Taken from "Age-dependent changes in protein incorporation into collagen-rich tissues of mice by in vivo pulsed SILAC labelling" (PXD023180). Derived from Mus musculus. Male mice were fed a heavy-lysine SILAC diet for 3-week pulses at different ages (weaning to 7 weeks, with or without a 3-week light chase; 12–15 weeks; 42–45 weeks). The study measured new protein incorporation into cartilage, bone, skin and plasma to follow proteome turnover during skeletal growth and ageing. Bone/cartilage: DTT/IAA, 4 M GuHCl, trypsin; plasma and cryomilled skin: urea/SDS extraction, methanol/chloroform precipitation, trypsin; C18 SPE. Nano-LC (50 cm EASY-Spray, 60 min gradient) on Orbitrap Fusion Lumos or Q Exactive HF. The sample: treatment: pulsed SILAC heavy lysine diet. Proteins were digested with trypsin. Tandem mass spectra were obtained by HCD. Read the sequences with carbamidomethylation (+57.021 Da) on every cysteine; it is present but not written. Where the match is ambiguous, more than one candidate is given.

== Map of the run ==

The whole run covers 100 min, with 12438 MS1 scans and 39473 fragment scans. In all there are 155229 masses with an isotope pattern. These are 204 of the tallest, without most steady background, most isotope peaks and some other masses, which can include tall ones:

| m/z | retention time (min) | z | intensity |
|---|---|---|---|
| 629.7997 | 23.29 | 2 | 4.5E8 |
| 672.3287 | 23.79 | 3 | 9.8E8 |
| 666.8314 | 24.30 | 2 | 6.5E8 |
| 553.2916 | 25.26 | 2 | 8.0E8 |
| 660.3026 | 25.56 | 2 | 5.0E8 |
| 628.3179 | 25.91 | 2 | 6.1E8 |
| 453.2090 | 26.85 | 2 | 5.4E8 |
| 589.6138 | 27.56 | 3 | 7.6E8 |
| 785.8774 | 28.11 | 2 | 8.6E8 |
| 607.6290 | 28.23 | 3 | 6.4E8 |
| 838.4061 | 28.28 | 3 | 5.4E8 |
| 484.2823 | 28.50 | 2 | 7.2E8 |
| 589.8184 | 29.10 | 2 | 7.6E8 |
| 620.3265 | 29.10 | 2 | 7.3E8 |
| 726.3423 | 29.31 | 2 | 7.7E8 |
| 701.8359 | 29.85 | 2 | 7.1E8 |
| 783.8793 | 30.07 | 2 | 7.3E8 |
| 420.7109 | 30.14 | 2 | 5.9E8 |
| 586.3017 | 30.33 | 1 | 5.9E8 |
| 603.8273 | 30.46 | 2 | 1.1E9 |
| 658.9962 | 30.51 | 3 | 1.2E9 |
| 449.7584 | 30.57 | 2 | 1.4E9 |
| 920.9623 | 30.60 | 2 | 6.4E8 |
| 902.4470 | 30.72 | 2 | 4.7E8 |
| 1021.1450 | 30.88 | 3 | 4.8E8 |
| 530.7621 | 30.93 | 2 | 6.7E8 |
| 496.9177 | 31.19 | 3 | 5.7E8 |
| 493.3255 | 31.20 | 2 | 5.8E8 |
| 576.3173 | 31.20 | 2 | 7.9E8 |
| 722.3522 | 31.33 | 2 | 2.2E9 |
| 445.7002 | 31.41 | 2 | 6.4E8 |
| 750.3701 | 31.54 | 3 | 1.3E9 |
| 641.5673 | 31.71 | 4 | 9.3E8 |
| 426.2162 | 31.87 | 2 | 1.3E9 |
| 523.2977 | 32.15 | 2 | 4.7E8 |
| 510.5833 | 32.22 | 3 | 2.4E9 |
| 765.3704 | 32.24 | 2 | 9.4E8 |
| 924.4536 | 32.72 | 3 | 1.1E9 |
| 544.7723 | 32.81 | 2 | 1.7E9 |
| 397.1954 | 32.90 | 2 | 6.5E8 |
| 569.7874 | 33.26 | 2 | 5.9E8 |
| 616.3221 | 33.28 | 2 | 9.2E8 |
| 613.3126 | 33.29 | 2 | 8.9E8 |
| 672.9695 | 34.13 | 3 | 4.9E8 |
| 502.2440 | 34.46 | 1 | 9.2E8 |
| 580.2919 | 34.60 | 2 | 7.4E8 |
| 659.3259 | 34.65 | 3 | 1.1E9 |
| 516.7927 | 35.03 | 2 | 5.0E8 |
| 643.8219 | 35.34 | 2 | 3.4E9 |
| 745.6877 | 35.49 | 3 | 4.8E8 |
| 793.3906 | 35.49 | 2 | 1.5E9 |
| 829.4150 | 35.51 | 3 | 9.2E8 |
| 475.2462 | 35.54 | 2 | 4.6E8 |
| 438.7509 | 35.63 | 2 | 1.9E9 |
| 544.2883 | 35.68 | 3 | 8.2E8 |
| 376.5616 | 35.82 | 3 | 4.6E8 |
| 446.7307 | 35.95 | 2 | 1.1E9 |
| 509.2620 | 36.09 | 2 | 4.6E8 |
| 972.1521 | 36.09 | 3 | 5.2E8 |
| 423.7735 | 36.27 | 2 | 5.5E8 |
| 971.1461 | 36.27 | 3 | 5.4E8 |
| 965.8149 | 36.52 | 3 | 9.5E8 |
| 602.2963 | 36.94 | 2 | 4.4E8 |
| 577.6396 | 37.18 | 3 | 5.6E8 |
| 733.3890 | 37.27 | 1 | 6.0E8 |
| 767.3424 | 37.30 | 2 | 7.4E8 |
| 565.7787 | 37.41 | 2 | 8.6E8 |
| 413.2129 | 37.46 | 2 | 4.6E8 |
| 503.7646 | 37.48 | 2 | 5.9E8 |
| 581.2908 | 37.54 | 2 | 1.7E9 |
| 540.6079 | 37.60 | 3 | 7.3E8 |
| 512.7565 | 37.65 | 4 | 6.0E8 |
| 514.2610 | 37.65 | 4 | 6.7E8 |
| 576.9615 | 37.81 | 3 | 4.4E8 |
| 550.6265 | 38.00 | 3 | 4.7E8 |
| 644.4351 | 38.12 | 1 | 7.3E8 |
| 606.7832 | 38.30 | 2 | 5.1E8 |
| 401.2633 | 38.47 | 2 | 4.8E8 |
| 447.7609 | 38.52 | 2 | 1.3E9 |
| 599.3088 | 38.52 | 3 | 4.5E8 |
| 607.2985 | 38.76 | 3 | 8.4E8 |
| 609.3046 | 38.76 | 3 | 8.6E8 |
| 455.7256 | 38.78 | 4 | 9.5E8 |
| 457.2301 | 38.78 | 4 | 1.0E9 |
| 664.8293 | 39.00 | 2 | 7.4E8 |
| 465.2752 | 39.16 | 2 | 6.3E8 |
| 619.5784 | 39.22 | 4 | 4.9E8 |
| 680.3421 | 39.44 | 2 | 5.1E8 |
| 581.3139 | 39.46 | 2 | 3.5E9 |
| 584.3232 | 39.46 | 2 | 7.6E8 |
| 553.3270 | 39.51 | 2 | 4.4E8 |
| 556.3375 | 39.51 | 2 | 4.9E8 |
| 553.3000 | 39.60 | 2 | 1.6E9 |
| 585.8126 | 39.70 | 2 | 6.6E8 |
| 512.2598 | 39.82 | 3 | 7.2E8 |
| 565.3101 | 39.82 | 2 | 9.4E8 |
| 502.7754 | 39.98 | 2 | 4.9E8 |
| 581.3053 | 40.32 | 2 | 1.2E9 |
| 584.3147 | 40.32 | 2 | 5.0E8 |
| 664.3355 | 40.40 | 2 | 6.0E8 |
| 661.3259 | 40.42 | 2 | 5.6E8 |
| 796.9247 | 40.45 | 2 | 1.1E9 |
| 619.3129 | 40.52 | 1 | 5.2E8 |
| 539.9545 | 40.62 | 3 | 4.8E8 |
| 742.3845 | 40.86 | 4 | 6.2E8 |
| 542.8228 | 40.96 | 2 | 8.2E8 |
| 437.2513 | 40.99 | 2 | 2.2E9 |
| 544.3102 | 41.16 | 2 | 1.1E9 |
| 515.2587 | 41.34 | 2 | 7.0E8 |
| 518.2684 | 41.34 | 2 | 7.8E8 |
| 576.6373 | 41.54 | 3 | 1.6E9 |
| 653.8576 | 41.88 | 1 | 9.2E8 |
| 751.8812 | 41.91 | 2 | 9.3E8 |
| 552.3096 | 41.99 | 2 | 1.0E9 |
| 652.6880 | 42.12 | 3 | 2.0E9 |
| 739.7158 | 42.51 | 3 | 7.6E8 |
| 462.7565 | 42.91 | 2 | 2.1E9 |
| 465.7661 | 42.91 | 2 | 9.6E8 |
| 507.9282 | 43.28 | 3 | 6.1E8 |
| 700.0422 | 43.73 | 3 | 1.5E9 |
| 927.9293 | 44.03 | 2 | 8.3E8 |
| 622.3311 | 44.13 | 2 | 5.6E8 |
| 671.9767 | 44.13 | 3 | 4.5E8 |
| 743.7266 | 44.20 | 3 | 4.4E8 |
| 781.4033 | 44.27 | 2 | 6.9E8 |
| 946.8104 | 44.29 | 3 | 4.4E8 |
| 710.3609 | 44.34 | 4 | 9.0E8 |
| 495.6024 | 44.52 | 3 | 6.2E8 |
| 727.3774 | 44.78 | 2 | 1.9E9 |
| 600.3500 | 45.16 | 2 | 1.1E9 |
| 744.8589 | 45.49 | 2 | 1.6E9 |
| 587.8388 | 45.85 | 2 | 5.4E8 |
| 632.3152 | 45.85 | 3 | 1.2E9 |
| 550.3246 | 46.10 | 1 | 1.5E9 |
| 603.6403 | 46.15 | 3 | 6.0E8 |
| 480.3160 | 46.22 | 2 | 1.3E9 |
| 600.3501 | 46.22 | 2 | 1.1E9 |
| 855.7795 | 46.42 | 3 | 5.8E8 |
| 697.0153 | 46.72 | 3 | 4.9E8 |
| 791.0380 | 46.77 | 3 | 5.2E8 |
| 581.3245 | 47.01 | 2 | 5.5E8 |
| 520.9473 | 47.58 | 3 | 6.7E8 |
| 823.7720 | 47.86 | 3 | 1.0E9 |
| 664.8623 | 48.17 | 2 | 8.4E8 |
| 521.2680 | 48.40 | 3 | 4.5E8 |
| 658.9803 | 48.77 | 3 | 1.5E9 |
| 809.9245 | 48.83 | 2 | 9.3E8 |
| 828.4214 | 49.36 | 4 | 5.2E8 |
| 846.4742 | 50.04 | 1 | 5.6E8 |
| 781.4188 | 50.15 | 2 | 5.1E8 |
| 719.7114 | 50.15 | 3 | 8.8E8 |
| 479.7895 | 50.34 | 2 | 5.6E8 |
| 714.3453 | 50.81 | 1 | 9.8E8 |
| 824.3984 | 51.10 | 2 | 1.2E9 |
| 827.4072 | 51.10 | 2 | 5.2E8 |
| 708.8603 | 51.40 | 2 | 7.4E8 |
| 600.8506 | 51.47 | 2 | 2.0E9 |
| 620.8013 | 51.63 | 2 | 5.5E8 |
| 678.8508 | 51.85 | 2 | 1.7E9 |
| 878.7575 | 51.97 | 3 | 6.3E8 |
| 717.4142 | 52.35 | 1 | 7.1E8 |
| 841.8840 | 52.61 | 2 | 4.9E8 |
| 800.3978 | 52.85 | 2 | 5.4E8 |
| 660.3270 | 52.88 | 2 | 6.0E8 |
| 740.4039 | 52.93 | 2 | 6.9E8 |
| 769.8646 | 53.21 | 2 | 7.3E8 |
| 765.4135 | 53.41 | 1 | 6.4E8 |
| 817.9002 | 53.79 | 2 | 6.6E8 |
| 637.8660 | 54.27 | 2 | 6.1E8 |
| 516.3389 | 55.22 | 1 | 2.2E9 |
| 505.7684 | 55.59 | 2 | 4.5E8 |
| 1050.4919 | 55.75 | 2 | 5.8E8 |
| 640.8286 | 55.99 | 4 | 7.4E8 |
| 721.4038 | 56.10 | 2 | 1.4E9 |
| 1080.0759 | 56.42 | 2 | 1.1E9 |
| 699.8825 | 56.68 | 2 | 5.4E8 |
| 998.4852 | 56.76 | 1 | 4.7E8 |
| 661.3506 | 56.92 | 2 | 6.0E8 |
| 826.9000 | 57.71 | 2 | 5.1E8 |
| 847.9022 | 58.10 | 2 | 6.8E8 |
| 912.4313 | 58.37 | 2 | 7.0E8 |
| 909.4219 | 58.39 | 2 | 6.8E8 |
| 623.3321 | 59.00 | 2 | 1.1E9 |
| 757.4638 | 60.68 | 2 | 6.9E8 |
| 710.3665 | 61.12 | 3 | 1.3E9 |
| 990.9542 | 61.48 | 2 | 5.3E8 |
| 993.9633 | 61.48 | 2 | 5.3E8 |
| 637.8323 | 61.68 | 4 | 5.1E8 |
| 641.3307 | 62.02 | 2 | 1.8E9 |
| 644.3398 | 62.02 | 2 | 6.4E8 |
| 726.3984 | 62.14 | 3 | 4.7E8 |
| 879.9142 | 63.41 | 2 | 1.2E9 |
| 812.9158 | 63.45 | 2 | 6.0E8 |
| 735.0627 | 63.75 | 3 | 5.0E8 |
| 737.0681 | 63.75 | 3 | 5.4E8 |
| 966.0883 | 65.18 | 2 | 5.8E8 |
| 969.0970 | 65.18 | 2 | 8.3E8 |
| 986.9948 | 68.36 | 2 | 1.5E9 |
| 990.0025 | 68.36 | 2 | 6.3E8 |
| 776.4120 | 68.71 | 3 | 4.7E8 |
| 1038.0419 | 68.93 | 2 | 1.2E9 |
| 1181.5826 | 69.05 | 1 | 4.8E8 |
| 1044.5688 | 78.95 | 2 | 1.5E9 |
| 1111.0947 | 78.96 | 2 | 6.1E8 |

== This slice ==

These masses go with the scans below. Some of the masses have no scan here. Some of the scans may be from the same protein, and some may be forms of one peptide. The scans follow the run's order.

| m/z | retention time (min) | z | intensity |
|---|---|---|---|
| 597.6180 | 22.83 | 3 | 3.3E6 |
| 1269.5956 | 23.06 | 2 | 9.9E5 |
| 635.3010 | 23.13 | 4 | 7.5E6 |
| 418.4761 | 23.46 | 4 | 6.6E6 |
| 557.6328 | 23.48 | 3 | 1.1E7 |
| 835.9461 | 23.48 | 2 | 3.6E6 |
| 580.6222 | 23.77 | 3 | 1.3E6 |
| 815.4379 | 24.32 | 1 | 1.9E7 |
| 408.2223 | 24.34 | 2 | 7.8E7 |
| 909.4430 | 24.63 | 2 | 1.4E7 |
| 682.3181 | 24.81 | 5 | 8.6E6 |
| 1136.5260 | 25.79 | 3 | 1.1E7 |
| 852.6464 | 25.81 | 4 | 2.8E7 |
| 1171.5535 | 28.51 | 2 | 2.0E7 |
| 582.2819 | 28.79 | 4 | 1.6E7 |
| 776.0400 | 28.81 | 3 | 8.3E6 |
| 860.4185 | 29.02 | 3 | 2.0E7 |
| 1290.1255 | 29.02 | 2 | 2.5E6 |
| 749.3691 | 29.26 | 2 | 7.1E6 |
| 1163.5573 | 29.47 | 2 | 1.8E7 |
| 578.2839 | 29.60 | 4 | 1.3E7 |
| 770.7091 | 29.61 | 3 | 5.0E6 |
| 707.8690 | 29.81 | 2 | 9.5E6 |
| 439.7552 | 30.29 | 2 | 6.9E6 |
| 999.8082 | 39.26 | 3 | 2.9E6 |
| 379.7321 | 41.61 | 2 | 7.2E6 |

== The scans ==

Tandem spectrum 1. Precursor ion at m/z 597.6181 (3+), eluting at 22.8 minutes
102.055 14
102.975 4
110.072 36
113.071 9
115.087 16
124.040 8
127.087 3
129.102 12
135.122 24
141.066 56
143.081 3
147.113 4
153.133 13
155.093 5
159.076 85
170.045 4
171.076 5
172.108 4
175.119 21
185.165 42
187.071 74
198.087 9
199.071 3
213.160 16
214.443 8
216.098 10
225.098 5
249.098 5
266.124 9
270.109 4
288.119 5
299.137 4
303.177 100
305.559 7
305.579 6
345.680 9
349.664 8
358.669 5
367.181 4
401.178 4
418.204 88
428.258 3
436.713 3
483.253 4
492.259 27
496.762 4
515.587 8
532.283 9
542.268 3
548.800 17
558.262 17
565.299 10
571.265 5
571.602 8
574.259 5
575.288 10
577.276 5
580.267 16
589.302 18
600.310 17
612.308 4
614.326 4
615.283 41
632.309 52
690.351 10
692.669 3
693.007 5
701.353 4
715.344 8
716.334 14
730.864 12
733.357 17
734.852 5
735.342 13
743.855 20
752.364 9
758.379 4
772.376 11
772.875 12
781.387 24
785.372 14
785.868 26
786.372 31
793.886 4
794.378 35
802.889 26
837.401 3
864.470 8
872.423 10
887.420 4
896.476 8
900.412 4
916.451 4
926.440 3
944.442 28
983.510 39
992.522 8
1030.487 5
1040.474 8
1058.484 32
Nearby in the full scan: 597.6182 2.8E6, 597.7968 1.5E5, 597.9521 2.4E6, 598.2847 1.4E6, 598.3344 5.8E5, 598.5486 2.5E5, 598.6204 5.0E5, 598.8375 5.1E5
Top candidate: GETGLRGDTGNTGR(cit)DGAR [probable, 90%]
Protein: Collagen alpha-2(I) chain (Col1a2, Q01149)
Explained peaks:
175.119 y1+
303.177 y3+
418.204 y4+
575.288 y5+
632.309 y6+
733.357 y7+
367.181 y7++
752.364 y15++
802.889 y16++
187.071 b2+
288.119 b3+
614.326 b6+
786.372 b8+
887.420 b9+
944.442 b10+
1058.484 b11+
580.267 b12++
401.178 y4-NH3+
558.262 y5-NH3+
615.283 y6-NH3+
715.344 y7-H2O+
716.334 y7-NH3+
358.669 y7-NH3++
743.855 y15-NH3++
793.886 y16-H2O++
794.378 y16-NH3++
270.109 b3-H2O+
926.440 b10-H2O+
1040.474 b11-H2O+
571.265 b12-H2O++
159.076 a2+
758.379 a8+
916.451 a10+
1030.487 a11+
198.087 int NT-H2O
216.098 int NT
428.258 int TGLR
102.055 imm E

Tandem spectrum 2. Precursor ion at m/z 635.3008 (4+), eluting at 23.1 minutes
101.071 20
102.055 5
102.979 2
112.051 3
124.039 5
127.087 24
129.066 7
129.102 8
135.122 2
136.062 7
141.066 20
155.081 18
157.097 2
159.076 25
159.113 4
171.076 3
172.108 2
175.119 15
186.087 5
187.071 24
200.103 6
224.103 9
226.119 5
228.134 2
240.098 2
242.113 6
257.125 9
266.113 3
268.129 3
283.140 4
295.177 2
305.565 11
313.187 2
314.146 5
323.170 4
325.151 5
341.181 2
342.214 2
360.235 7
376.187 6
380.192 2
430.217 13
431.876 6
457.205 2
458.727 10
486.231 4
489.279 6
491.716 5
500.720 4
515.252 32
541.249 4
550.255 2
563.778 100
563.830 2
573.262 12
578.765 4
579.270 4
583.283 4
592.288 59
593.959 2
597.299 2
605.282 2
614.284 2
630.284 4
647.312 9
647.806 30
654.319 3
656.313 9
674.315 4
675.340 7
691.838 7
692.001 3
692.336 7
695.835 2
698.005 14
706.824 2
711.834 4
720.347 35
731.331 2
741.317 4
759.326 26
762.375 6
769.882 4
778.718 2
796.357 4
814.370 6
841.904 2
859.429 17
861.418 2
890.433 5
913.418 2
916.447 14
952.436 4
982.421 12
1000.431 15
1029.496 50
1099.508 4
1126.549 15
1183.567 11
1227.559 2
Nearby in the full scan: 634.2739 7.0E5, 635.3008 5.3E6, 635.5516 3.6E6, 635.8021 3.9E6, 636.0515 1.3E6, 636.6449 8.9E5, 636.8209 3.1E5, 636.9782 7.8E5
Top candidate: GESGNKGEPGSVGAQGPP(ox)GPSGEEGKR [probable, 90%]
Protein: Collagen alpha-2(I) chain (Col1a2, Q01149)
Explained peaks:
175.119 y1+
360.235 y3+
489.279 y4+
675.340 y6+
762.375 y7+
859.429 y8+
430.217 y8++
916.447 y9+
458.727 y9++
1029.496 y10+
515.252 y10++
1126.549 y11+
563.778 y11++
376.187 y11+++
1183.567 y12+
592.288 y12++
656.313 y13++
691.838 y14++
720.347 y15++
769.882 y16++
841.904 y18++
890.433 y19++
593.959 y19+++
187.071 b2+
573.262 b6+
630.284 b7+
759.326 b8+
457.205 b10++
1000.431 b11+
500.720 b11++
1099.508 b12+
550.255 b12++
578.765 b13++
1227.559 b14+
614.284 b14++
706.824 b16++
172.108 y3-NH3++
583.283 y12-H2O++
647.312 y13-H2O++
647.806 y13-NH3++
711.834 y15-NH3++
741.317 b8-H2O+
982.421 b11-H2O+
491.716 b11-H2O++
541.249 b12-H2O++
605.282 b14-H2O++
159.076 a2+
731.331 a8+
127.087 int PG-CO
129.066 int GA
129.102 int VG-CO
155.081 int PG
157.097 int VG
171.076 int P(ox)G
186.087 int QG
200.103 int AQ
224.103 int PGS-H2O
228.134 int VGA
242.113 int PGS
257.125 int GAQ
268.129 int GPP(ox)
283.140 int QGP
314.146 int GAQG
325.151 int GPP(ox)G
341.181 int PGSV
101.071 imm Q
102.055 imm E
579.270 b13++ iso1
692.336 y14++ iso1

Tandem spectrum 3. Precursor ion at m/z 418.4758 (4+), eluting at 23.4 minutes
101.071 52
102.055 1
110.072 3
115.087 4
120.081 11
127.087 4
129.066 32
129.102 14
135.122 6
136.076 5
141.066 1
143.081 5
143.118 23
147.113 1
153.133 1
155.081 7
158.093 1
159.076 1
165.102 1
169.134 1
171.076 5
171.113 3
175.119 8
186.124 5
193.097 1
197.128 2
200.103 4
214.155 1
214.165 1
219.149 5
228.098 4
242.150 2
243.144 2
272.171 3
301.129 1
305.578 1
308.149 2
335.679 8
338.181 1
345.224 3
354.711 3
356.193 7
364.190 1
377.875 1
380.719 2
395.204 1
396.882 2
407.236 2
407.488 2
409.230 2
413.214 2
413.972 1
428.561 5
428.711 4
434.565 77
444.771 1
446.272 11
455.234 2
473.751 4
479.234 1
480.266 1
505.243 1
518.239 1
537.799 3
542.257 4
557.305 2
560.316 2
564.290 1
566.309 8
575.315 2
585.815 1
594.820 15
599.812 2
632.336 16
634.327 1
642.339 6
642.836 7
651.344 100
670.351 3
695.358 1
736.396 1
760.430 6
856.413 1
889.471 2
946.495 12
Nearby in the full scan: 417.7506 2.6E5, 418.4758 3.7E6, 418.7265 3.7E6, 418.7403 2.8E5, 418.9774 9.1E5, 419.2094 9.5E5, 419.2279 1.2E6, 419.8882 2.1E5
Top candidate: GAAGIP(ox)GGKGEKGETGLR [probable, 90%]
Protein: Collagen alpha-2(I) chain (Col1a2, Q01149)
Explained peaks:
175.119 y1+
345.224 y3+
446.272 y4+
575.315 y5+
632.336 y6+
760.430 y7+
380.719 y7++
889.471 y8+
946.495 y9+
473.751 y9++
537.799 y10++
566.309 y11++
377.875 y11+++
594.820 y12++
396.882 y12+++
651.344 y13++
434.565 y13+++
736.396 y15++
129.066 b2+
200.103 b3+
158.093 y1-NH3+
557.305 y5-H2O+
585.815 y12-H2O++
642.339 y13-H2O++
642.836 y13-NH3++
101.071 a2+
413.972 prec-H2O++++
115.087 int AA-CO
141.066 int TG-H2O
143.081 int AA
143.118 int GI-CO
159.076 int TG
171.076 int P(ox)G
171.113 int GI
186.124 int GK
228.098 int P(ox)GG
242.150 int AGI
243.144 int GGK
356.193 int P(ox)GGK
413.214 int P(ox)GGKG
542.257 int P(ox)GGKGE
102.055 imm E

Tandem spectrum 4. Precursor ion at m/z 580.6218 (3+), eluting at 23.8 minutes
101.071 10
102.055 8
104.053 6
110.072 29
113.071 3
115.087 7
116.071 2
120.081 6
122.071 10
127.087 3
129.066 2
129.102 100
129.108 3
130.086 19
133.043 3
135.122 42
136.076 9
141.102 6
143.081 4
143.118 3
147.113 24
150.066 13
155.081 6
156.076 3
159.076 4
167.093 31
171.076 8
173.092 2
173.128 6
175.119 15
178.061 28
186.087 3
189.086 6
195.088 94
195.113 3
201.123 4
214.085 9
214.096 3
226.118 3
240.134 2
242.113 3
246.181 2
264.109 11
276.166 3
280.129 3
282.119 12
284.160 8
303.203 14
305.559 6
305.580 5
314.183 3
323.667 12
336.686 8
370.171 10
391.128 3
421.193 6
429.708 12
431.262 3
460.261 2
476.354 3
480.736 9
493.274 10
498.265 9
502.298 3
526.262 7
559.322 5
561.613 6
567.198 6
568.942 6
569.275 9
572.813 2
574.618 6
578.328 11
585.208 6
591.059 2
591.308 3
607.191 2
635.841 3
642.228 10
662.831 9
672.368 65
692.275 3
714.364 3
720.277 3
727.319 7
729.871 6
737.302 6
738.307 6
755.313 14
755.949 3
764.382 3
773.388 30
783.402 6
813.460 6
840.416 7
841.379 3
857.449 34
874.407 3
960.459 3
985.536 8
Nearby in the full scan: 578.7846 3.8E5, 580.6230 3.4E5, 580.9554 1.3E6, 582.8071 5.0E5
Top candidate: GHSGMDGLKGQP(ox)GAQGVK [probable, 90%]
Protein: Collagen alpha-2(I) chain (Col1a2, Q01149)
Explained peaks:
147.113 y1+
246.181 y2+
303.203 y3+
431.262 y4+
502.298 y5+
559.322 y6+
672.368 y7+
336.686 y7++
857.449 y9+
985.536 y10+
493.274 y10++
578.328 y12++
635.841 y13++
729.871 y15++
773.388 y16++
561.613 y17+++
195.088 b2+
282.119 b3+
585.208 b6+
642.228 b7+
755.313 b8+
129.102 y1-H2O+
130.086 y1-NH3+
783.402 y8-NH3+
840.416 y9-NH3+
764.382 y16-H2O++
264.109 b3-H2O+
567.198 b6-H2O+
737.302 b8-H2O+
167.093 a2+
727.319 a8+
574.618 prec-H2O+++
129.066 int GA
143.081 int P(ox)G-CO
171.076 int P(ox)G
186.087 int GQ
242.113 int QP(ox)
314.183 int KGQ
370.171 int QP(ox)GA
391.128 int SGMD
526.262 int P(ox)GAQGV
101.071 imm Q
104.053 imm M
110.072 imm H

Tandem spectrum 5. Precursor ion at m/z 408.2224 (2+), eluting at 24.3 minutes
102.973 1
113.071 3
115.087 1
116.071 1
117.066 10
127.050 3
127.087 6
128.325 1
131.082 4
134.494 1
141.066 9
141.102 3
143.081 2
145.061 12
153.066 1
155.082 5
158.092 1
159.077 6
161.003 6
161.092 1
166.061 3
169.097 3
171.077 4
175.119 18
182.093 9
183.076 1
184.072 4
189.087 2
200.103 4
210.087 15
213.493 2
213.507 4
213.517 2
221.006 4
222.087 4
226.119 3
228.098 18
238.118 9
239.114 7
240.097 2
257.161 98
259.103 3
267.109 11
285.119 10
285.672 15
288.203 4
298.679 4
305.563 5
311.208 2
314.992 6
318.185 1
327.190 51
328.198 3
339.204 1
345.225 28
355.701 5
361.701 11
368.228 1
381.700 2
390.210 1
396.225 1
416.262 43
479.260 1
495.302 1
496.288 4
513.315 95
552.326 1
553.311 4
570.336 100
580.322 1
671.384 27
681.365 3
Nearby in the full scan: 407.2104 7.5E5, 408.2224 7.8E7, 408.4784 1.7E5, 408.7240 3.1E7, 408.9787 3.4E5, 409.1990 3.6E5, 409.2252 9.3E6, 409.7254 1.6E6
Top candidate: GSTGPAGIR [confident, 99%]
Protein: Collagen alpha-2(I) chain (Col1a2, Q01149)
Explained peaks:
175.119 y1+
288.203 y2+
345.225 y3+
416.262 y4+
513.315 y5+
257.161 y5++
570.336 y6+
285.672 y6++
671.384 y7+
145.061 b2+
158.092 y1-NH3+
328.198 y3-NH3+
496.288 y5-NH3+
553.311 y6-NH3+
327.190 y7-H2O++
127.050 b2-H2O+
228.098 b3-H2O+
285.119 b4-H2O+
117.066 a2+
127.087 int GP-CO
131.082 int TG-CO
141.066 int TG-H2O
141.102 int PA-CO
155.082 int GP
159.077 int TG
161.092 int ST-CO
169.097 int PA
171.077 int ST-H2O
189.087 int ST
226.119 int GPA
339.204 int PAGI

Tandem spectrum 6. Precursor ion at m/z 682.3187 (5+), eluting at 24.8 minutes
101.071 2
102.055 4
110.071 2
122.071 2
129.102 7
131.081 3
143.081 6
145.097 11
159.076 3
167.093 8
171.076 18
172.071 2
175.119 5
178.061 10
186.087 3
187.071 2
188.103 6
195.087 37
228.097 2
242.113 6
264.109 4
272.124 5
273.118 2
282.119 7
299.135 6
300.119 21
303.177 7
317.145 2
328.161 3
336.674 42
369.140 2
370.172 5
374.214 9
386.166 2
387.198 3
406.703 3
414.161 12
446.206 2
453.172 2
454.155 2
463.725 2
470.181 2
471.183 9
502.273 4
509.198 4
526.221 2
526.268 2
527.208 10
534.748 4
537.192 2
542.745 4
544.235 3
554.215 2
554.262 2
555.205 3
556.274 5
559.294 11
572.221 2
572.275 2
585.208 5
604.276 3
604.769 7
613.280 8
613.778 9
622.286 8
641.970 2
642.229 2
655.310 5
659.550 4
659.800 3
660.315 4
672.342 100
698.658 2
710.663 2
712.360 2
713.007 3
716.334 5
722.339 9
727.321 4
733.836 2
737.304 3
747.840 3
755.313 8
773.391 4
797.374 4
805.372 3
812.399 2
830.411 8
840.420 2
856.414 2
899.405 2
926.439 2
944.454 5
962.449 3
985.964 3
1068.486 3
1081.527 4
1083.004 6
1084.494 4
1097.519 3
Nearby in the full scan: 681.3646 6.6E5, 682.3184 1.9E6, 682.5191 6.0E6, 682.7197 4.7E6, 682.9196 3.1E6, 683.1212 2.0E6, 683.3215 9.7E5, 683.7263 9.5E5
Top candidate: GHSGM(ox)DGLKGQP(ox)GAQGVKGEP(ox)GAP(ox)GENGTP(ox)GQAGAR [unlikely, 35%]; alternatively anything else [likely, 65%]
Protein: Collagen alpha-2(I) chain (Col1a2, Q01149), if the peptide is right
Explained peaks:
175.119 y1+
303.177 y3+
374.214 y4+
502.273 y5+
559.294 y6+
672.342 y7+
336.674 y7++
773.391 y8+
387.198 y8++
830.411 y9+
944.454 y10+
622.286 y13++
195.087 b2+
282.119 b3+
899.405 b9+
542.745 b11++
727.321 b15++
805.372 b17++
962.449 b20++
641.970 b20+++
698.658 b22+++
1083.004 b23++
722.339 b23+++
655.310 y7-NH3+
328.161 y7-NH3++
812.399 y9-H2O+
406.703 y9-H2O++
926.439 y10-H2O+
463.725 y10-H2O++
613.280 y13-H2O++
613.778 y13-NH3++
733.836 y16-H2O++
264.109 b3-H2O+
167.093 a2+
131.081 int GT-CO
143.081 int P(ox)G-CO
159.076 int GT
171.076 int P(ox)G
172.071 int NG
186.087 int GQ
187.071 int GE
242.113 int QP(ox)
272.124 int GTP(ox)
273.118 int NGT
299.135 int GQP(ox)
300.119 int GEP(ox)
370.172 int QP(ox)GA
386.166 int NGTP(ox)
414.161 int P(ox)GEN
471.183 int P(ox)GENG
101.071 imm Q
102.055 imm E
110.071 imm H

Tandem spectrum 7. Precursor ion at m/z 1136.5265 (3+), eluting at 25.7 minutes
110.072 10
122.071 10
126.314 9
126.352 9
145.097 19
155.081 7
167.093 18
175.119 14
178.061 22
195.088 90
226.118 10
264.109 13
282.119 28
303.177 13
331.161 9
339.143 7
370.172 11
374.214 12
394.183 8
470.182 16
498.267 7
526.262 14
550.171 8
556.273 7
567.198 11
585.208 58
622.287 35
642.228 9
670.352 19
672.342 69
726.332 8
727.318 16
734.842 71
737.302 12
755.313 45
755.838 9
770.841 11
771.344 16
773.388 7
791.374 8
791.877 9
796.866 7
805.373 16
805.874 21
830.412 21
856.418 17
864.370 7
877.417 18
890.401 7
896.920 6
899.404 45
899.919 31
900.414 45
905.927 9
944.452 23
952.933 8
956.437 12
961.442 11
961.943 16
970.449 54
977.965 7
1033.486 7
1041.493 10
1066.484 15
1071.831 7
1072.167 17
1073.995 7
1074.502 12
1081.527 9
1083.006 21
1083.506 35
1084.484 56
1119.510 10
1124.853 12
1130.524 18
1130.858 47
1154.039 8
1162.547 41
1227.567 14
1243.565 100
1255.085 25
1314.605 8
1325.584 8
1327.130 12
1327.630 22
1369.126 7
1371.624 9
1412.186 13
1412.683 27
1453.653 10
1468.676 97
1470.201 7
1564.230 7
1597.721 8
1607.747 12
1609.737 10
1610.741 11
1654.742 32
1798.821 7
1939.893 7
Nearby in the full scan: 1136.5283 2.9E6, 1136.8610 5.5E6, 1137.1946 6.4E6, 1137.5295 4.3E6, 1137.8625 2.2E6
Top candidate: GHSGM(ox)DGLKGQP(ox)GAQGVKGEP(ox)GAP(ox)GENGTP(ox)GQAGAR [likely, 70%]; alternatively anything else [unlikely, 30%]
Protein: Collagen alpha-2(I) chain (Col1a2, Q01149), if the peptide is right
Explained peaks:
175.119 y1+
303.177 y3+
374.214 y4+
672.342 y7+
773.388 y8+
830.412 y9+
944.452 y10+
1130.524 y12+
1243.565 y13+
622.287 y13++
1314.605 y14+
1371.624 y15+
1798.821 y19+
899.919 y19++
977.965 y21++
1162.547 y25++
1255.085 y27++
1071.831 y34+++
195.088 b2+
282.119 b3+
339.143 b4+
899.404 b9+
1084.484 b11+
1325.584 b14+
1453.653 b15+
755.838 b16++
1609.737 b17+
805.373 b17++
1083.006 b23++
1033.486 y22-NH3++
1154.039 y25-NH3++
264.109 b3-H2O+
796.866 b17-NH3++
1073.995 b23-H2O++
1074.502 b23-NH3++
167.093 a2+
1130.858 prec-NH3+++
370.172 int QP(ox)GA
526.262 int P(ox)GAQGV
110.072 imm H
805.874 b17++ iso1
900.414 y19++ iso1
1072.167 y34+++ iso1
1083.506 b23++ iso1
1610.741 b17+ iso1

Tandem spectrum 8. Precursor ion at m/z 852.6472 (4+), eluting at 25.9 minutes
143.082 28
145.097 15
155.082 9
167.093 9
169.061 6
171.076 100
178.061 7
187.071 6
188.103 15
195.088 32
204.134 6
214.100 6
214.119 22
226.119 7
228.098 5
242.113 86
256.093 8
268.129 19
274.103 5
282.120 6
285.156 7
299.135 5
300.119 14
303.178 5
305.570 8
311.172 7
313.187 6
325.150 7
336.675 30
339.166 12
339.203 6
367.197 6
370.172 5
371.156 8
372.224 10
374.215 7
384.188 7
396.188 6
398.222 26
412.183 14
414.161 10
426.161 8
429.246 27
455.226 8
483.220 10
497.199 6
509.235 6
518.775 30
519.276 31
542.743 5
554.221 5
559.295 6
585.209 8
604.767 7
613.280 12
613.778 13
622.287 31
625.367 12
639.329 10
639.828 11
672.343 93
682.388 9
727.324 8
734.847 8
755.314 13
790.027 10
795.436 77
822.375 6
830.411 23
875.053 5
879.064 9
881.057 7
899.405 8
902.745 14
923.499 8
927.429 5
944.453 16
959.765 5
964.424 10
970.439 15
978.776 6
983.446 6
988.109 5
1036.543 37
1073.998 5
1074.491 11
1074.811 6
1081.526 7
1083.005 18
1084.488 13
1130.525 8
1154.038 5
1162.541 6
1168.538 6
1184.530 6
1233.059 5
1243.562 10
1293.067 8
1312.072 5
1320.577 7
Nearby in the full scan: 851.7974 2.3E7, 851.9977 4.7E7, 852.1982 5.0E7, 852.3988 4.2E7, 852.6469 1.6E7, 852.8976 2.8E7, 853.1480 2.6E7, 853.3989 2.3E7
Top candidate: GHSGM(ox)DGLKGQP(ox)GAQGVKGEP(ox)GAP(ox)GENGTP(ox)GQAGAR [unlikely, 35%]; alternatively anything else [likely, 65%]
Protein: Collagen alpha-2(I) chain (Col1a2, Q01149), if the peptide is right
Explained peaks:
303.178 y3+
374.215 y4+
559.295 y6+
672.343 y7+
336.675 y7++
830.411 y9+
944.453 y10+
1130.525 y12+
1243.562 y13+
622.287 y13++
1162.541 y25++
195.088 b2+
282.120 b3+
899.405 b9+
1084.488 b11+
542.743 b11++
727.324 b15++
1083.005 b23++
879.064 b28+++
927.429 y10-NH3+
613.280 y13-H2O++
613.778 y13-NH3++
1154.038 y25-NH3++
1073.998 b23-H2O++
1074.491 b23-NH3++
167.093 a2+
242.113 int P(ox)GA
285.156 int QGV
299.135 int GQP(ox)
300.119 int GEP(ox)
370.172 int QP(ox)GA
371.156 int EP(ox)GA
412.183 int P(ox)GAP(ox)G
414.161 int P(ox)GEN

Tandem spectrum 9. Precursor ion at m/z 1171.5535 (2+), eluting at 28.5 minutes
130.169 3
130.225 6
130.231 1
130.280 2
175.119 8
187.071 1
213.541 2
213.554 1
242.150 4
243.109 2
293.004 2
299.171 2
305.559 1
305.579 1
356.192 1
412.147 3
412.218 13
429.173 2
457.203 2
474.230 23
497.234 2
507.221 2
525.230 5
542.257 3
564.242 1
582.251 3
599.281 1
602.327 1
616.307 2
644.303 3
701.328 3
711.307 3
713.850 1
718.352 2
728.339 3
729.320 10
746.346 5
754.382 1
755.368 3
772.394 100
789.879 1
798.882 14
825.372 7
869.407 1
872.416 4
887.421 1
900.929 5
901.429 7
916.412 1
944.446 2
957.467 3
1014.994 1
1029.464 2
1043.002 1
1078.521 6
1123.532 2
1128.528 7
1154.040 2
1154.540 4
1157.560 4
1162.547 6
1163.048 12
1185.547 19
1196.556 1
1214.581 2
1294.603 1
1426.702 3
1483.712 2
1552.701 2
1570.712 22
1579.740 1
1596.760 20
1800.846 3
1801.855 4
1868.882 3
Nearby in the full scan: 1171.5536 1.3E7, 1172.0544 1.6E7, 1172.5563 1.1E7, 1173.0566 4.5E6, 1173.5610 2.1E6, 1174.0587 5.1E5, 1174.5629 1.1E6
Top candidate: GEAGNIGFP(ox)GP(ox)KGPSGDP(ox)GKP(ox)GER [likely, 75%]; alternatively anything else [unlikely, 25%]
Protein: Collagen alpha-2(I) chain (Col1a2, Q01149), if the peptide is right
Explained peaks:
175.119 y1+
474.230 y4+
602.327 y5+
772.394 y7+
887.421 y8+
944.446 y9+
1128.528 y11+
1185.547 y12+
1426.702 y14+
713.850 y14++
1483.712 y15+
1596.760 y16+
798.882 y16++
872.416 y17++
1800.846 y18+
900.929 y18++
957.467 y19++
1043.002 y21++
1078.521 y22++
187.071 b2+
429.173 b5+
542.257 b6+
599.281 b7+
746.346 b8+
916.412 b10+
1029.464 b11+
1157.560 b12+
1214.581 b13+
728.339 b16++
1570.712 b17+
1868.882 b20+
457.203 y4-NH3+
754.382 y7-H2O+
755.368 y7-NH3+
869.407 y8-H2O+
1579.740 y16-NH3+
789.879 y16-H2O++
412.147 b5-NH3+
525.230 b6-NH3+
582.251 b7-NH3+
729.320 b8-NH3+
1294.603 b14-NH3+
1552.701 b17-H2O+
718.352 a8+
1162.547 prec-H2O++
1163.048 prec-NH3++
242.150 int P(ox)K
243.109 int AGN
299.171 int GP(ox)K
356.192 int AGNI
412.218 int P(ox)GP(ox)K
901.429 y18++ iso1
1801.855 y18+ iso1

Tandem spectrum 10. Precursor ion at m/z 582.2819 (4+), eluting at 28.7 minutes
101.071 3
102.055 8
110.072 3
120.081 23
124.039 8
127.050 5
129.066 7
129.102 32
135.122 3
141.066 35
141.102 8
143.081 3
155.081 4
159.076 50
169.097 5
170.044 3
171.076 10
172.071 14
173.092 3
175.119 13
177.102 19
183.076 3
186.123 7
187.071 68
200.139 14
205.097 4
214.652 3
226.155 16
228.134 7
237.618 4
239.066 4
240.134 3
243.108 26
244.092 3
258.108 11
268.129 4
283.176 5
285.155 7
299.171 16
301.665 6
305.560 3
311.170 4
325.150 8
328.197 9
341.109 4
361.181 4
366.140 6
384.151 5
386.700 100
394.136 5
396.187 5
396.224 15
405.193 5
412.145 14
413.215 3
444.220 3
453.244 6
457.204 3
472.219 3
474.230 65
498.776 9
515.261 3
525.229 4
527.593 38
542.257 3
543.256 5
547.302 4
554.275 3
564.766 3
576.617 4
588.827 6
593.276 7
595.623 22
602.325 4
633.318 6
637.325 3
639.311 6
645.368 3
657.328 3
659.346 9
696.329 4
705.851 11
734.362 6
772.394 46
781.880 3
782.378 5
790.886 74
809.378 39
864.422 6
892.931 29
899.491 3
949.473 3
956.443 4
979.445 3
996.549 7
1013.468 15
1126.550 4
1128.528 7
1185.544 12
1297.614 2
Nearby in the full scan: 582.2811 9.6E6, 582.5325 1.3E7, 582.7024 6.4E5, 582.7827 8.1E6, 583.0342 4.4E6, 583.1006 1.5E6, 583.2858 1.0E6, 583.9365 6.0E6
Top candidate: GEAGNIGFP(ox)GPKGPSGDP(ox)GKP(ox)GER [probable, 90%]
Protein: Collagen alpha-2(I) chain (Col1a2, Q01149)
Explained peaks:
175.119 y1+
361.181 y3+
474.230 y4+
237.618 y4++
602.325 y5+
301.665 y5++
659.346 y6+
772.394 y7+
386.700 y7++
1128.528 y11+
564.766 y11++
1185.544 y12+
593.276 y12++
657.328 y13++
705.851 y14++
734.362 y15++
790.886 y16++
527.593 y16+++
864.422 y17++
576.617 y17+++
892.931 y18++
595.623 y18+++
949.473 y19++
633.318 y19+++
187.071 b2+
258.108 b3+
542.257 b6+
1013.468 b11+
457.204 y4-NH3+
781.880 y16-H2O++
782.378 y16-NH3++
412.145 b5-NH3+
525.229 b6-NH3+
639.311 b14-H2O++
159.076 a2+
101.071 int AG-CO
129.066 int AG
143.081 int P(ox)G-CO
155.081 int GP
171.076 int P(ox)G
172.071 int GN
177.102 int GF-CO
186.123 int KG
200.139 int NI-CO
205.097 int GF
226.155 int PK
228.134 int NI
243.108 int AGN
268.129 int P(ox)GP
283.176 int GPK
285.155 int GNI
299.171 int P(ox)GK
396.224 int P(ox)GPK
453.244 int P(ox)GPKG
102.055 imm E
120.081 imm F

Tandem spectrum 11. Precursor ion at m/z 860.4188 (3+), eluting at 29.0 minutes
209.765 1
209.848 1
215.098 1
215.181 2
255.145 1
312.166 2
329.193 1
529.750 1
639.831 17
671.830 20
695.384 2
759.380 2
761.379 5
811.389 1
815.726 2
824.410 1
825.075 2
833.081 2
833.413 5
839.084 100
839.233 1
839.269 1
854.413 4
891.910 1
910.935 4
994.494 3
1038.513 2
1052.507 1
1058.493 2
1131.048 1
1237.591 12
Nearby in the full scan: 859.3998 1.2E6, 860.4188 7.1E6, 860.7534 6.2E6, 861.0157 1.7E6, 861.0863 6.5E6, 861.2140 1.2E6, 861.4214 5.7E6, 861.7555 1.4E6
Top candidate: GSTGPAGIRGPNGDAGRP(ox)GEP(ox)GLM(ox)GPR [unlikely, 35%]; alternatively anything else [likely, 65%]
Protein: Collagen alpha-2(I) chain (Col1a2, Q01149), if the peptide is right
Explained peaks:
329.193 y3+
759.380 y7+
1058.493 y10+
529.750 y10++
671.830 y13++
891.910 y18++
1237.591 b14+
761.379 b17++
910.935 b20++
1052.507 b23++
255.145 y2-NH3+
312.166 y3-NH3+
695.384 y7-CH4SO+
994.494 y10-CH4SO+
639.831 y13-CH4SO++
839.084 prec-CH4SO+++
854.413 prec-H2O+++

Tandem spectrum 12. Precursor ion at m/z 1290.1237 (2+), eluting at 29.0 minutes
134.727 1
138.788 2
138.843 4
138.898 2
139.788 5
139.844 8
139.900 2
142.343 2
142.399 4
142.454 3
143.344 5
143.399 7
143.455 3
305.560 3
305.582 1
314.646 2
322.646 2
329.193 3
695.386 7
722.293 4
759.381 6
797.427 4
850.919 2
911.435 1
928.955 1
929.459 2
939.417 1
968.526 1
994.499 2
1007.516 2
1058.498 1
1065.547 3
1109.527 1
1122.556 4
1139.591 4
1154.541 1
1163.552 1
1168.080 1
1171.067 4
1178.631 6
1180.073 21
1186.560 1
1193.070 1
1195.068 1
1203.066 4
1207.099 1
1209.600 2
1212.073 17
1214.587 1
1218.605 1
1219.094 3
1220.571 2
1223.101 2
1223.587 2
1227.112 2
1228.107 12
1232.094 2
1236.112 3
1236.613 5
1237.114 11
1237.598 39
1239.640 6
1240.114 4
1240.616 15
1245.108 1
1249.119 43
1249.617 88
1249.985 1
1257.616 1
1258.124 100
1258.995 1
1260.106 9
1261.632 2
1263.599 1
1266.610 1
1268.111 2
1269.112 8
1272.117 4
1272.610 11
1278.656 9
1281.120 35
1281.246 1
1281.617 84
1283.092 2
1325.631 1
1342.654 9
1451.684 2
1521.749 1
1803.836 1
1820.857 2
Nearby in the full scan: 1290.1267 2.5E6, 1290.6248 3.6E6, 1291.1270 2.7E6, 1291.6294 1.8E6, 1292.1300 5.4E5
Top candidate: GSTGPAGIRGPNGDAGRP(ox)GEP(ox)GLM(ox)GPR [unlikely, 35%]; alternatively anything else [likely, 65%]
Protein: Collagen alpha-2(I) chain (Col1a2, Q01149), if the peptide is right
Explained peaks:
329.193 y3+
759.381 y7+
1058.498 y10+
1214.587 y11+
1342.654 y13+
797.427 b9+
1065.547 b12+
1122.556 b13+
1237.598 b14+
1521.749 b17+
1820.857 b20+
1154.541 b25++
1203.066 b26++
695.386 y7-CH4SO+
994.499 y10-CH4SO+
1278.656 y13-CH4SO+
1325.631 y13-NH3+
1209.600 y25-NH3++
1220.571 b14-NH3+
1803.836 b20-NH3+
1258.124 prec-CH4SO++
1281.120 prec-H2O++
1281.617 prec-NH3++

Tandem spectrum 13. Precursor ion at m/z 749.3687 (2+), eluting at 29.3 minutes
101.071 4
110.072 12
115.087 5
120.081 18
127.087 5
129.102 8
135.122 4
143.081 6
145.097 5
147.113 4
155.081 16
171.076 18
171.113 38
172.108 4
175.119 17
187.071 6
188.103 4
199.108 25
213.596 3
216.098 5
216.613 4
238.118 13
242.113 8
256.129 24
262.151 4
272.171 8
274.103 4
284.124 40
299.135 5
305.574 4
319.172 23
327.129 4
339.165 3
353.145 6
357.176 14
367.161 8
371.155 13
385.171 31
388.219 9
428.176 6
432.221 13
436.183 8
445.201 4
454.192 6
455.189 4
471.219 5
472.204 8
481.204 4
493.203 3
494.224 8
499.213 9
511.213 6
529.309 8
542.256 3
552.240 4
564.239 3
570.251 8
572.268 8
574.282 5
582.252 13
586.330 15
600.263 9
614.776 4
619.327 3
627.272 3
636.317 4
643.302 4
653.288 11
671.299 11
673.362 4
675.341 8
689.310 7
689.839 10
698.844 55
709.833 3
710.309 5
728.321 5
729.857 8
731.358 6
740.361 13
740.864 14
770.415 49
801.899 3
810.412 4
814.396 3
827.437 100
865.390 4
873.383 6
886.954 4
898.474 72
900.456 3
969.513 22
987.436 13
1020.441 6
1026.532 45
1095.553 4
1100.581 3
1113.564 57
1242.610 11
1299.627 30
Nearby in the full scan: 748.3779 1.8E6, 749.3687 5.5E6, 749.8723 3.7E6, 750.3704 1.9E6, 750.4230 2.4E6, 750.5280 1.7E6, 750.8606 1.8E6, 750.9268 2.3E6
Top candidate: TPGESGAAGPSGPIGSR [confident, 99%]
Protein: Collagen alpha-2(I) chain (Col1a2, Q01149)
Explained peaks:
175.119 y1+
262.151 y2+
319.172 y3+
529.309 y5+
586.330 y6+
673.362 y7+
770.415 y8+
827.437 y9+
898.474 y10+
969.513 y11+
1026.532 y12+
1113.564 y13+
1242.610 y14+
1299.627 y15+
698.844 y16++
199.108 b2+
256.129 b3+
385.171 b4+
472.204 b5+
600.263 b7+
671.299 b8+
728.321 b9+
810.412 y9-NH3+
1095.553 y13-H2O+
689.839 y16-H2O++
238.118 b3-H2O+
367.161 b4-H2O+
454.192 b5-H2O+
511.213 b6-H2O+
582.252 b7-H2O+
653.288 b8-H2O+
710.309 b9-H2O+
171.113 a2+
357.176 a4+
572.268 a7+
643.302 a8+
740.361 prec-H2O++
115.087 int AA-CO
127.087 int PG-CO
143.081 int AA
155.081 int PG
187.071 int GE
216.098 int SGA
242.113 int GPS
274.103 int GES
284.124 int PGE
299.135 int GPSG
339.165 int PSGP
371.155 int PGES
428.176 int PGESG
499.213 int PGESGA
740.864 prec-H2O++ iso1

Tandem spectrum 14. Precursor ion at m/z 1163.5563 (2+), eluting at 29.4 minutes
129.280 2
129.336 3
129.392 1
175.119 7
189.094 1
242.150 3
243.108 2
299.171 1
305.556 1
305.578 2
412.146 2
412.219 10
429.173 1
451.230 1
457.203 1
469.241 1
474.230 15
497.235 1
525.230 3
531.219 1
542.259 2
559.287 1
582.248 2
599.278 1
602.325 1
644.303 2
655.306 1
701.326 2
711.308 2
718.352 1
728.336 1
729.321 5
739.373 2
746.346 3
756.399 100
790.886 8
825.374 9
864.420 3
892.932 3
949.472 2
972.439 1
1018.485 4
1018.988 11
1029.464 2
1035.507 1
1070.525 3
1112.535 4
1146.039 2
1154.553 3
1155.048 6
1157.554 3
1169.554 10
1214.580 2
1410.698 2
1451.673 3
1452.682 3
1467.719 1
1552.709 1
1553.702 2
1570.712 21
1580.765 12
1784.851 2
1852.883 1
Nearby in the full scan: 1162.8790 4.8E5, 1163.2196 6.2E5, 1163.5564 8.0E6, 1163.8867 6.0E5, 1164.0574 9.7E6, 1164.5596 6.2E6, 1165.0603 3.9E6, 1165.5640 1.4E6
Same neutral mass as scan 10, in a different charge state. A modification may sit on another residue here, which would move the fragments between the two sites. Recurring here: that scan's b6+, y1+, y4+, y5+, y16++, y17++, y18++ and y19++.
Top candidate: GEAGNIGFP(ox)GP(ox)KGPSGDPGKP(ox)GER [likely, 75%]; alternatively anything else [unlikely, 25%]
Protein: Collagen alpha-2(I) chain (Col1a2, Q01149), if the peptide is right
Explained peaks:
175.119 y1+
474.230 y4+
602.325 y5+
756.399 y7+
1112.535 y11+
1169.554 y12+
1410.698 y14+
1467.719 y15+
1580.765 y16+
790.886 y16++
864.420 y17++
1784.851 y18+
892.932 y18++
949.472 y19++
1070.525 y22++
429.173 b5+
542.259 b6+
599.278 b7+
746.346 b8+
1029.464 b11+
1157.554 b12+
1214.580 b13+
1570.712 b17+
1852.883 b20+
457.203 y4-NH3+
739.373 y7-NH3+
412.146 b5-NH3+
525.230 b6-NH3+
582.248 b7-NH3+
729.321 b8-NH3+
1552.709 b17-H2O+
825.374 b18-H2O++
718.352 a8+
1154.553 prec-H2O++
1155.048 prec-NH3++
242.150 int P(ox)K
243.108 int AGN
299.171 int GP(ox)K
412.219 int P(ox)GP(ox)K
469.241 int P(ox)GP(ox)KG

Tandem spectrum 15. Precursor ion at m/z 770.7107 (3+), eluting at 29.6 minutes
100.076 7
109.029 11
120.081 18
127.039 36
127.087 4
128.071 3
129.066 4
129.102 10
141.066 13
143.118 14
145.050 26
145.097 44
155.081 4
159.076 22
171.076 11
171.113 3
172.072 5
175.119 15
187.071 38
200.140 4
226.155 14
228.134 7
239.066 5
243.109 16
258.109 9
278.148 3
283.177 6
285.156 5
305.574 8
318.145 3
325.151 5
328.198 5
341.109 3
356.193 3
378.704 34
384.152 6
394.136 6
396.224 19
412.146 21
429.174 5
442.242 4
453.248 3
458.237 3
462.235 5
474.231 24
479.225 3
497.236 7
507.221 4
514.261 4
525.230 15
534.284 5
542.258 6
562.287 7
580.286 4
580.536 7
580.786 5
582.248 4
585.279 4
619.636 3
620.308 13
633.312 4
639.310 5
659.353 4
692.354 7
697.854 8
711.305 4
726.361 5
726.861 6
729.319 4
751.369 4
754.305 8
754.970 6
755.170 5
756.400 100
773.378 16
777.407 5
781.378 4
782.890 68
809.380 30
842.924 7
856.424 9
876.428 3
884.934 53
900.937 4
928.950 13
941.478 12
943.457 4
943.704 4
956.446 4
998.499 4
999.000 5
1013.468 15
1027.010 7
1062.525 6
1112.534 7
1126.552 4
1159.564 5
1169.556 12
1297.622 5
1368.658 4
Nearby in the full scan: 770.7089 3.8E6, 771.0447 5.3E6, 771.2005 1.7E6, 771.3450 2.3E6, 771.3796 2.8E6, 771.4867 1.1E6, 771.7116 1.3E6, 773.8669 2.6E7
Against scan 10, the neutral mass is about 15.99 Da lighter. Recurring here: that scan's b2+, b3+, b6+, b11+, y1+, y4+ and y6+. Shifted by that mass, divided by the ion's charge: that scan's y7+ to 756.400, y7++ to 378.704, y11+ to 1112.534, y12+ to 1169.556, y12++ to 585.279.
Top candidate: GEAGNIGFP(ox)GPKGPSGDPGKP(ox)GER [likely, 70%]; alternatively anything else [unlikely, 30%]
Protein: Collagen alpha-2(I) chain (Col1a2, Q01149), if the peptide is right
Explained peaks:
175.119 y1+
474.231 y4+
659.353 y6+
756.400 y7+
378.704 y7++
1112.534 y11+
1169.556 y12+
585.279 y12++
697.854 y14++
726.361 y15++
782.890 y16++
856.424 y17++
884.934 y18++
941.478 y19++
998.499 y20++
1027.010 y21++
1062.525 y22++
187.071 b2+
258.109 b3+
429.174 b5+
542.258 b6+
1013.468 b11+
876.428 y18-NH3++
412.146 b5-NH3+
525.230 b6-NH3+
582.248 b7-NH3+
729.319 b8-NH3+
159.076 a2+
514.261 a6+
127.087 int GP-CO
129.066 int AG
143.118 int IG-CO
155.081 int GP
171.076 int P(ox)G
171.113 int IG
172.072 int GN
200.140 int NI-CO
226.155 int PK
228.134 int NI
243.109 int AGN
283.177 int GPK
285.156 int GNI
318.145 int GFP(ox)
356.193 int AGNI
396.224 int P(ox)GPK
453.248 int P(ox)GPKG
120.081 imm F
726.861 y15++ iso1
999.000 y20++ iso1

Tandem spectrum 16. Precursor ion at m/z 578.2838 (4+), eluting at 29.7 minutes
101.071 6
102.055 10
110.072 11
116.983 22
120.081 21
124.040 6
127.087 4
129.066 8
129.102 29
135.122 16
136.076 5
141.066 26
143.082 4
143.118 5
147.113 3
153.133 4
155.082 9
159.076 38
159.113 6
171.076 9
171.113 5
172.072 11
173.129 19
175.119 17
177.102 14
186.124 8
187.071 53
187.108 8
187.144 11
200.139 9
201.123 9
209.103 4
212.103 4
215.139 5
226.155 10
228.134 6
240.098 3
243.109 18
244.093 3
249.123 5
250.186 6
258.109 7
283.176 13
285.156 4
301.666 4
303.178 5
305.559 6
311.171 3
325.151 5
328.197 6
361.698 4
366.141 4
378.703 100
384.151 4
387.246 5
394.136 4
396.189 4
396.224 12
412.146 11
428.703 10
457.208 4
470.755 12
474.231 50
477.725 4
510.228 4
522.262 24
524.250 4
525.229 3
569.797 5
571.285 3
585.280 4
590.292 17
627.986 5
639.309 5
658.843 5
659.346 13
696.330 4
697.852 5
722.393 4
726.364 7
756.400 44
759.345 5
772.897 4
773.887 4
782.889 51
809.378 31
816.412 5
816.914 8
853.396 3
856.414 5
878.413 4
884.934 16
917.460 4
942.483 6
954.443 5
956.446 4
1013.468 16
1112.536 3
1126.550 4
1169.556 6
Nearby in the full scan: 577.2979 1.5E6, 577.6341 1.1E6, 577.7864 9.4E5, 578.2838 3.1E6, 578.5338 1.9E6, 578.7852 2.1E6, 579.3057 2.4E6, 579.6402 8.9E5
Relative to scan 10, the neutral mass is about 15.99 Da lighter. The peaks in common include scan 10's b2+, b3+, b11+, y1+, y4+, y5++ and y6+. Shifted by that mass, divided by the ion's charge: that scan's y7+ to 756.400, y7++ to 378.703, y11+ to 1112.536, y12+ to 1169.556, y12++ to 585.280.
Top candidate: GEAGNIGFP(ox)GPKGPSGDPGKP(ox)GER [likely, 75%]; alternatively anything else [unlikely, 25%]
Protein: Collagen alpha-2(I) chain (Col1a2, Q01149), if the peptide is right
Explained peaks:
175.119 y1+
474.231 y4+
301.666 y5++
659.346 y6+
756.400 y7+
378.703 y7++
1112.536 y11+
1169.556 y12+
585.280 y12++
697.852 y14++
726.364 y15++
782.889 y16++
522.262 y16+++
884.934 y18++
590.292 y18+++
627.986 y19+++
187.071 b2+
258.109 b3+
1013.468 b11+
571.285 b12++
457.208 y4-NH3+
773.887 y16-H2O++
240.098 b3-H2O+
412.146 b5-NH3+
524.250 b6-H2O+
525.229 b6-NH3+
159.076 a2+
101.071 int AG-CO
127.087 int GP-CO
129.066 int AG
143.082 int P(ox)G-CO
143.118 int IG-CO
155.082 int GP
171.076 int P(ox)G
171.113 int IG
172.072 int GN
186.124 int KG
200.139 int NI-CO
226.155 int PK
228.134 int NI
243.109 int AGN
283.176 int GPK
285.156 int GNI
396.224 int P(ox)GPK
102.055 imm E
120.081 imm F

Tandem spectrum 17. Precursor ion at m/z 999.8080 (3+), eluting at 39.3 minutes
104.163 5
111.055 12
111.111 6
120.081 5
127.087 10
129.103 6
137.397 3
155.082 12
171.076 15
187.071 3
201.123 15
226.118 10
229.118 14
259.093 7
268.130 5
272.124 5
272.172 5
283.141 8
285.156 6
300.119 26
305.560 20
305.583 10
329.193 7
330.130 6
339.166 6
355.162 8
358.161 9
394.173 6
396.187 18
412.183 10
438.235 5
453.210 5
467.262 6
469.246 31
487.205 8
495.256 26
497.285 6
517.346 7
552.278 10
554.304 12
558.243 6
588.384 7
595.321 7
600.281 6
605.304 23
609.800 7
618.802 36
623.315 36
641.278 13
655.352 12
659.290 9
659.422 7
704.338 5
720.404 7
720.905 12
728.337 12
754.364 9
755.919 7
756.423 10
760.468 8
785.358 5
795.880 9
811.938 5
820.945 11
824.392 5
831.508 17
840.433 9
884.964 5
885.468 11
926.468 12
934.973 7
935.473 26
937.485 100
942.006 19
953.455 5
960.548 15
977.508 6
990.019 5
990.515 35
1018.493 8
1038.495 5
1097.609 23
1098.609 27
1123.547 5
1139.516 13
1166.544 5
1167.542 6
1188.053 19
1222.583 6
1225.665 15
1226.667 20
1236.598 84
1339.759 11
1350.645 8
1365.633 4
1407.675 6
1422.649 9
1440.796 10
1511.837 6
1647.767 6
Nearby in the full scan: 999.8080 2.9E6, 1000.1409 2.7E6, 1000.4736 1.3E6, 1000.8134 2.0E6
Top candidate: GPP(ox)GAVGAP(ox)GPQGFQGPAGEP(ox)GEPGQTGPAGPR [possible, 55%]; alternatively GPP(ox)GAVGAPGP(ox)QGFQGPAGEP(ox)GEPGQTGPAGPR [unlikely, 10%]; alternatively GP(ox)PGAVGAP(ox)GPQGFQGPAGEP(ox)GEPGQTGPAGPR [unlikely, 5%]; alternatively anything else [unlikely, 30%]
The fragments leave the site open.
Protein: Collagen alpha-2(I) chain (Col1a2, Q01149), if the peptide is right
Explained peaks (first sequence):
272.172 y2+
329.193 y3+
497.285 y5+
554.304 y6+
655.352 y7+
840.433 y9+
937.485 y10+
469.246 y10++
1123.547 y12+
1236.598 y13+
618.802 y13++
1365.633 y14+
1422.649 y15+
795.880 y17++
1647.767 y18+
824.392 y18++
1188.053 y25++
155.082 b2+
268.130 b3+
396.187 b5+
495.256 b6+
552.278 b7+
623.315 b8+
1018.493 b12+
1222.583 b14+
1350.645 b15+
1407.675 b16+
609.800 y13-H2O++
605.304 b8-H2O+
127.087 a2+
467.262 a6+
595.321 a8+
171.076 int P(ox)G
187.071 int GE
226.118 int PQ
283.141 int GPQ
285.156 int GAVG
300.119 int GEP(ox)
339.166 int PP(ox)GA
355.162 int PAGE
412.183 int EPGQ
438.235 int PP(ox)GAV
453.210 int P(ox)GPQG
600.281 int P(ox)GPQGF
120.081 imm F

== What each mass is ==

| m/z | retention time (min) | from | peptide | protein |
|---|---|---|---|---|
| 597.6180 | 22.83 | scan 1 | GETGLRGDTGNTGR(cit)DGAR | Col1a2 |
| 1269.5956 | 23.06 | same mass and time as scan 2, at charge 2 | GESGNKGEPGSVGAQGPP(ox)GPSGEEGKR | Col1a2 |
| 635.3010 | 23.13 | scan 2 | GESGNKGEPGSVGAQGPP(ox)GPSGEEGKR | Col1a2 |
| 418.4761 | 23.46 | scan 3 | GAAGIP(ox)GGKGEKGETGLR | Col1a2 |
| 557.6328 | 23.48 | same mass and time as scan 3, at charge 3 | GAAGIP(ox)GGKGEKGETGLR | Col1a2 |
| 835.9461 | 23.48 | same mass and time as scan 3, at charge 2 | GAAGIP(ox)GGKGEKGETGLR | Col1a2 |
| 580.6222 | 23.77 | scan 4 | GHSGMDGLKGQP(ox)GAQGVK | Col1a2 |
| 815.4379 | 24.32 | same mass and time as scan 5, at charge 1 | GSTGPAGIR | Col1a2 |
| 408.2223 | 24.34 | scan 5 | GSTGPAGIR | Col1a2 |
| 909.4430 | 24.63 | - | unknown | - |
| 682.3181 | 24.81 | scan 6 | GHSGM(ox)DGLKGQP(ox)GAQGVKGEP(ox)GAP(ox)GENGTP(ox)GQAGAR (only a guess) | Col1a2, if the peptide is right |
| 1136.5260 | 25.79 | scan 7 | GHSGM(ox)DGLKGQP(ox)GAQGVKGEP(ox)GAP(ox)GENGTP(ox)GQAGAR (uncertain) | Col1a2, if the peptide is right |
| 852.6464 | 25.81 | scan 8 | GHSGM(ox)DGLKGQP(ox)GAQGVKGEP(ox)GAP(ox)GENGTP(ox)GQAGAR (only a guess) | Col1a2, if the peptide is right |
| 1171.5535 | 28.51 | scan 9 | GEAGNIGFP(ox)GP(ox)KGPSGDP(ox)GKP(ox)GER (uncertain) | Col1a2, if the peptide is right |
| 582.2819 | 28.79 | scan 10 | GEAGNIGFP(ox)GPKGPSGDP(ox)GKP(ox)GER | Col1a2 |
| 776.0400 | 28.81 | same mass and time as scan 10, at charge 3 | GEAGNIGFP(ox)GPKGPSGDP(ox)GKP(ox)GER | Col1a2 |
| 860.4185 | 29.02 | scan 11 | GSTGPAGIRGPNGDAGRP(ox)GEP(ox)GLM(ox)GPR (only a guess) | Col1a2, if the peptide is right |
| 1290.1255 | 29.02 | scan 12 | GSTGPAGIRGPNGDAGRP(ox)GEP(ox)GLM(ox)GPR (only a guess) | Col1a2, if the peptide is right |
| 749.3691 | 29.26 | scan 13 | TPGESGAAGPSGPIGSR | Col1a2 |
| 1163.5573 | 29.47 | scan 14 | GEAGNIGFP(ox)GP(ox)KGPSGDPGKP(ox)GER (uncertain) | Col1a2, if the peptide is right |
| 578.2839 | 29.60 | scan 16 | GEAGNIGFP(ox)GPKGPSGDPGKP(ox)GER (uncertain) | Col1a2, if the peptide is right |
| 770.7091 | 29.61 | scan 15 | GEAGNIGFP(ox)GPKGPSGDPGKP(ox)GER (uncertain) | Col1a2, if the peptide is right |
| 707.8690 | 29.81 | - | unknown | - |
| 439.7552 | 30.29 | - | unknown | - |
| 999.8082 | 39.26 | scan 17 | GPP(ox)GAVGAP(ox)GPQGFQGPAGEP(ox)GEPGQTGPAGPR (uncertain) | Col1a2, if the peptide is right |
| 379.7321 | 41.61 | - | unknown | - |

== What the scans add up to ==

- Scans 1, 2, 3, 4, 5, 10 and 13: 7 peptides of Collagen alpha-2(I) chain (Col1a2, Q01149). These scans cover residues 187-204, 361-387, 430-438, 493-516, 599-615 and 652-681 of its 1372 residues. Scans 6, 7, 8, 9, 11, 12, 14, 15, 16 and 17 may belong here too.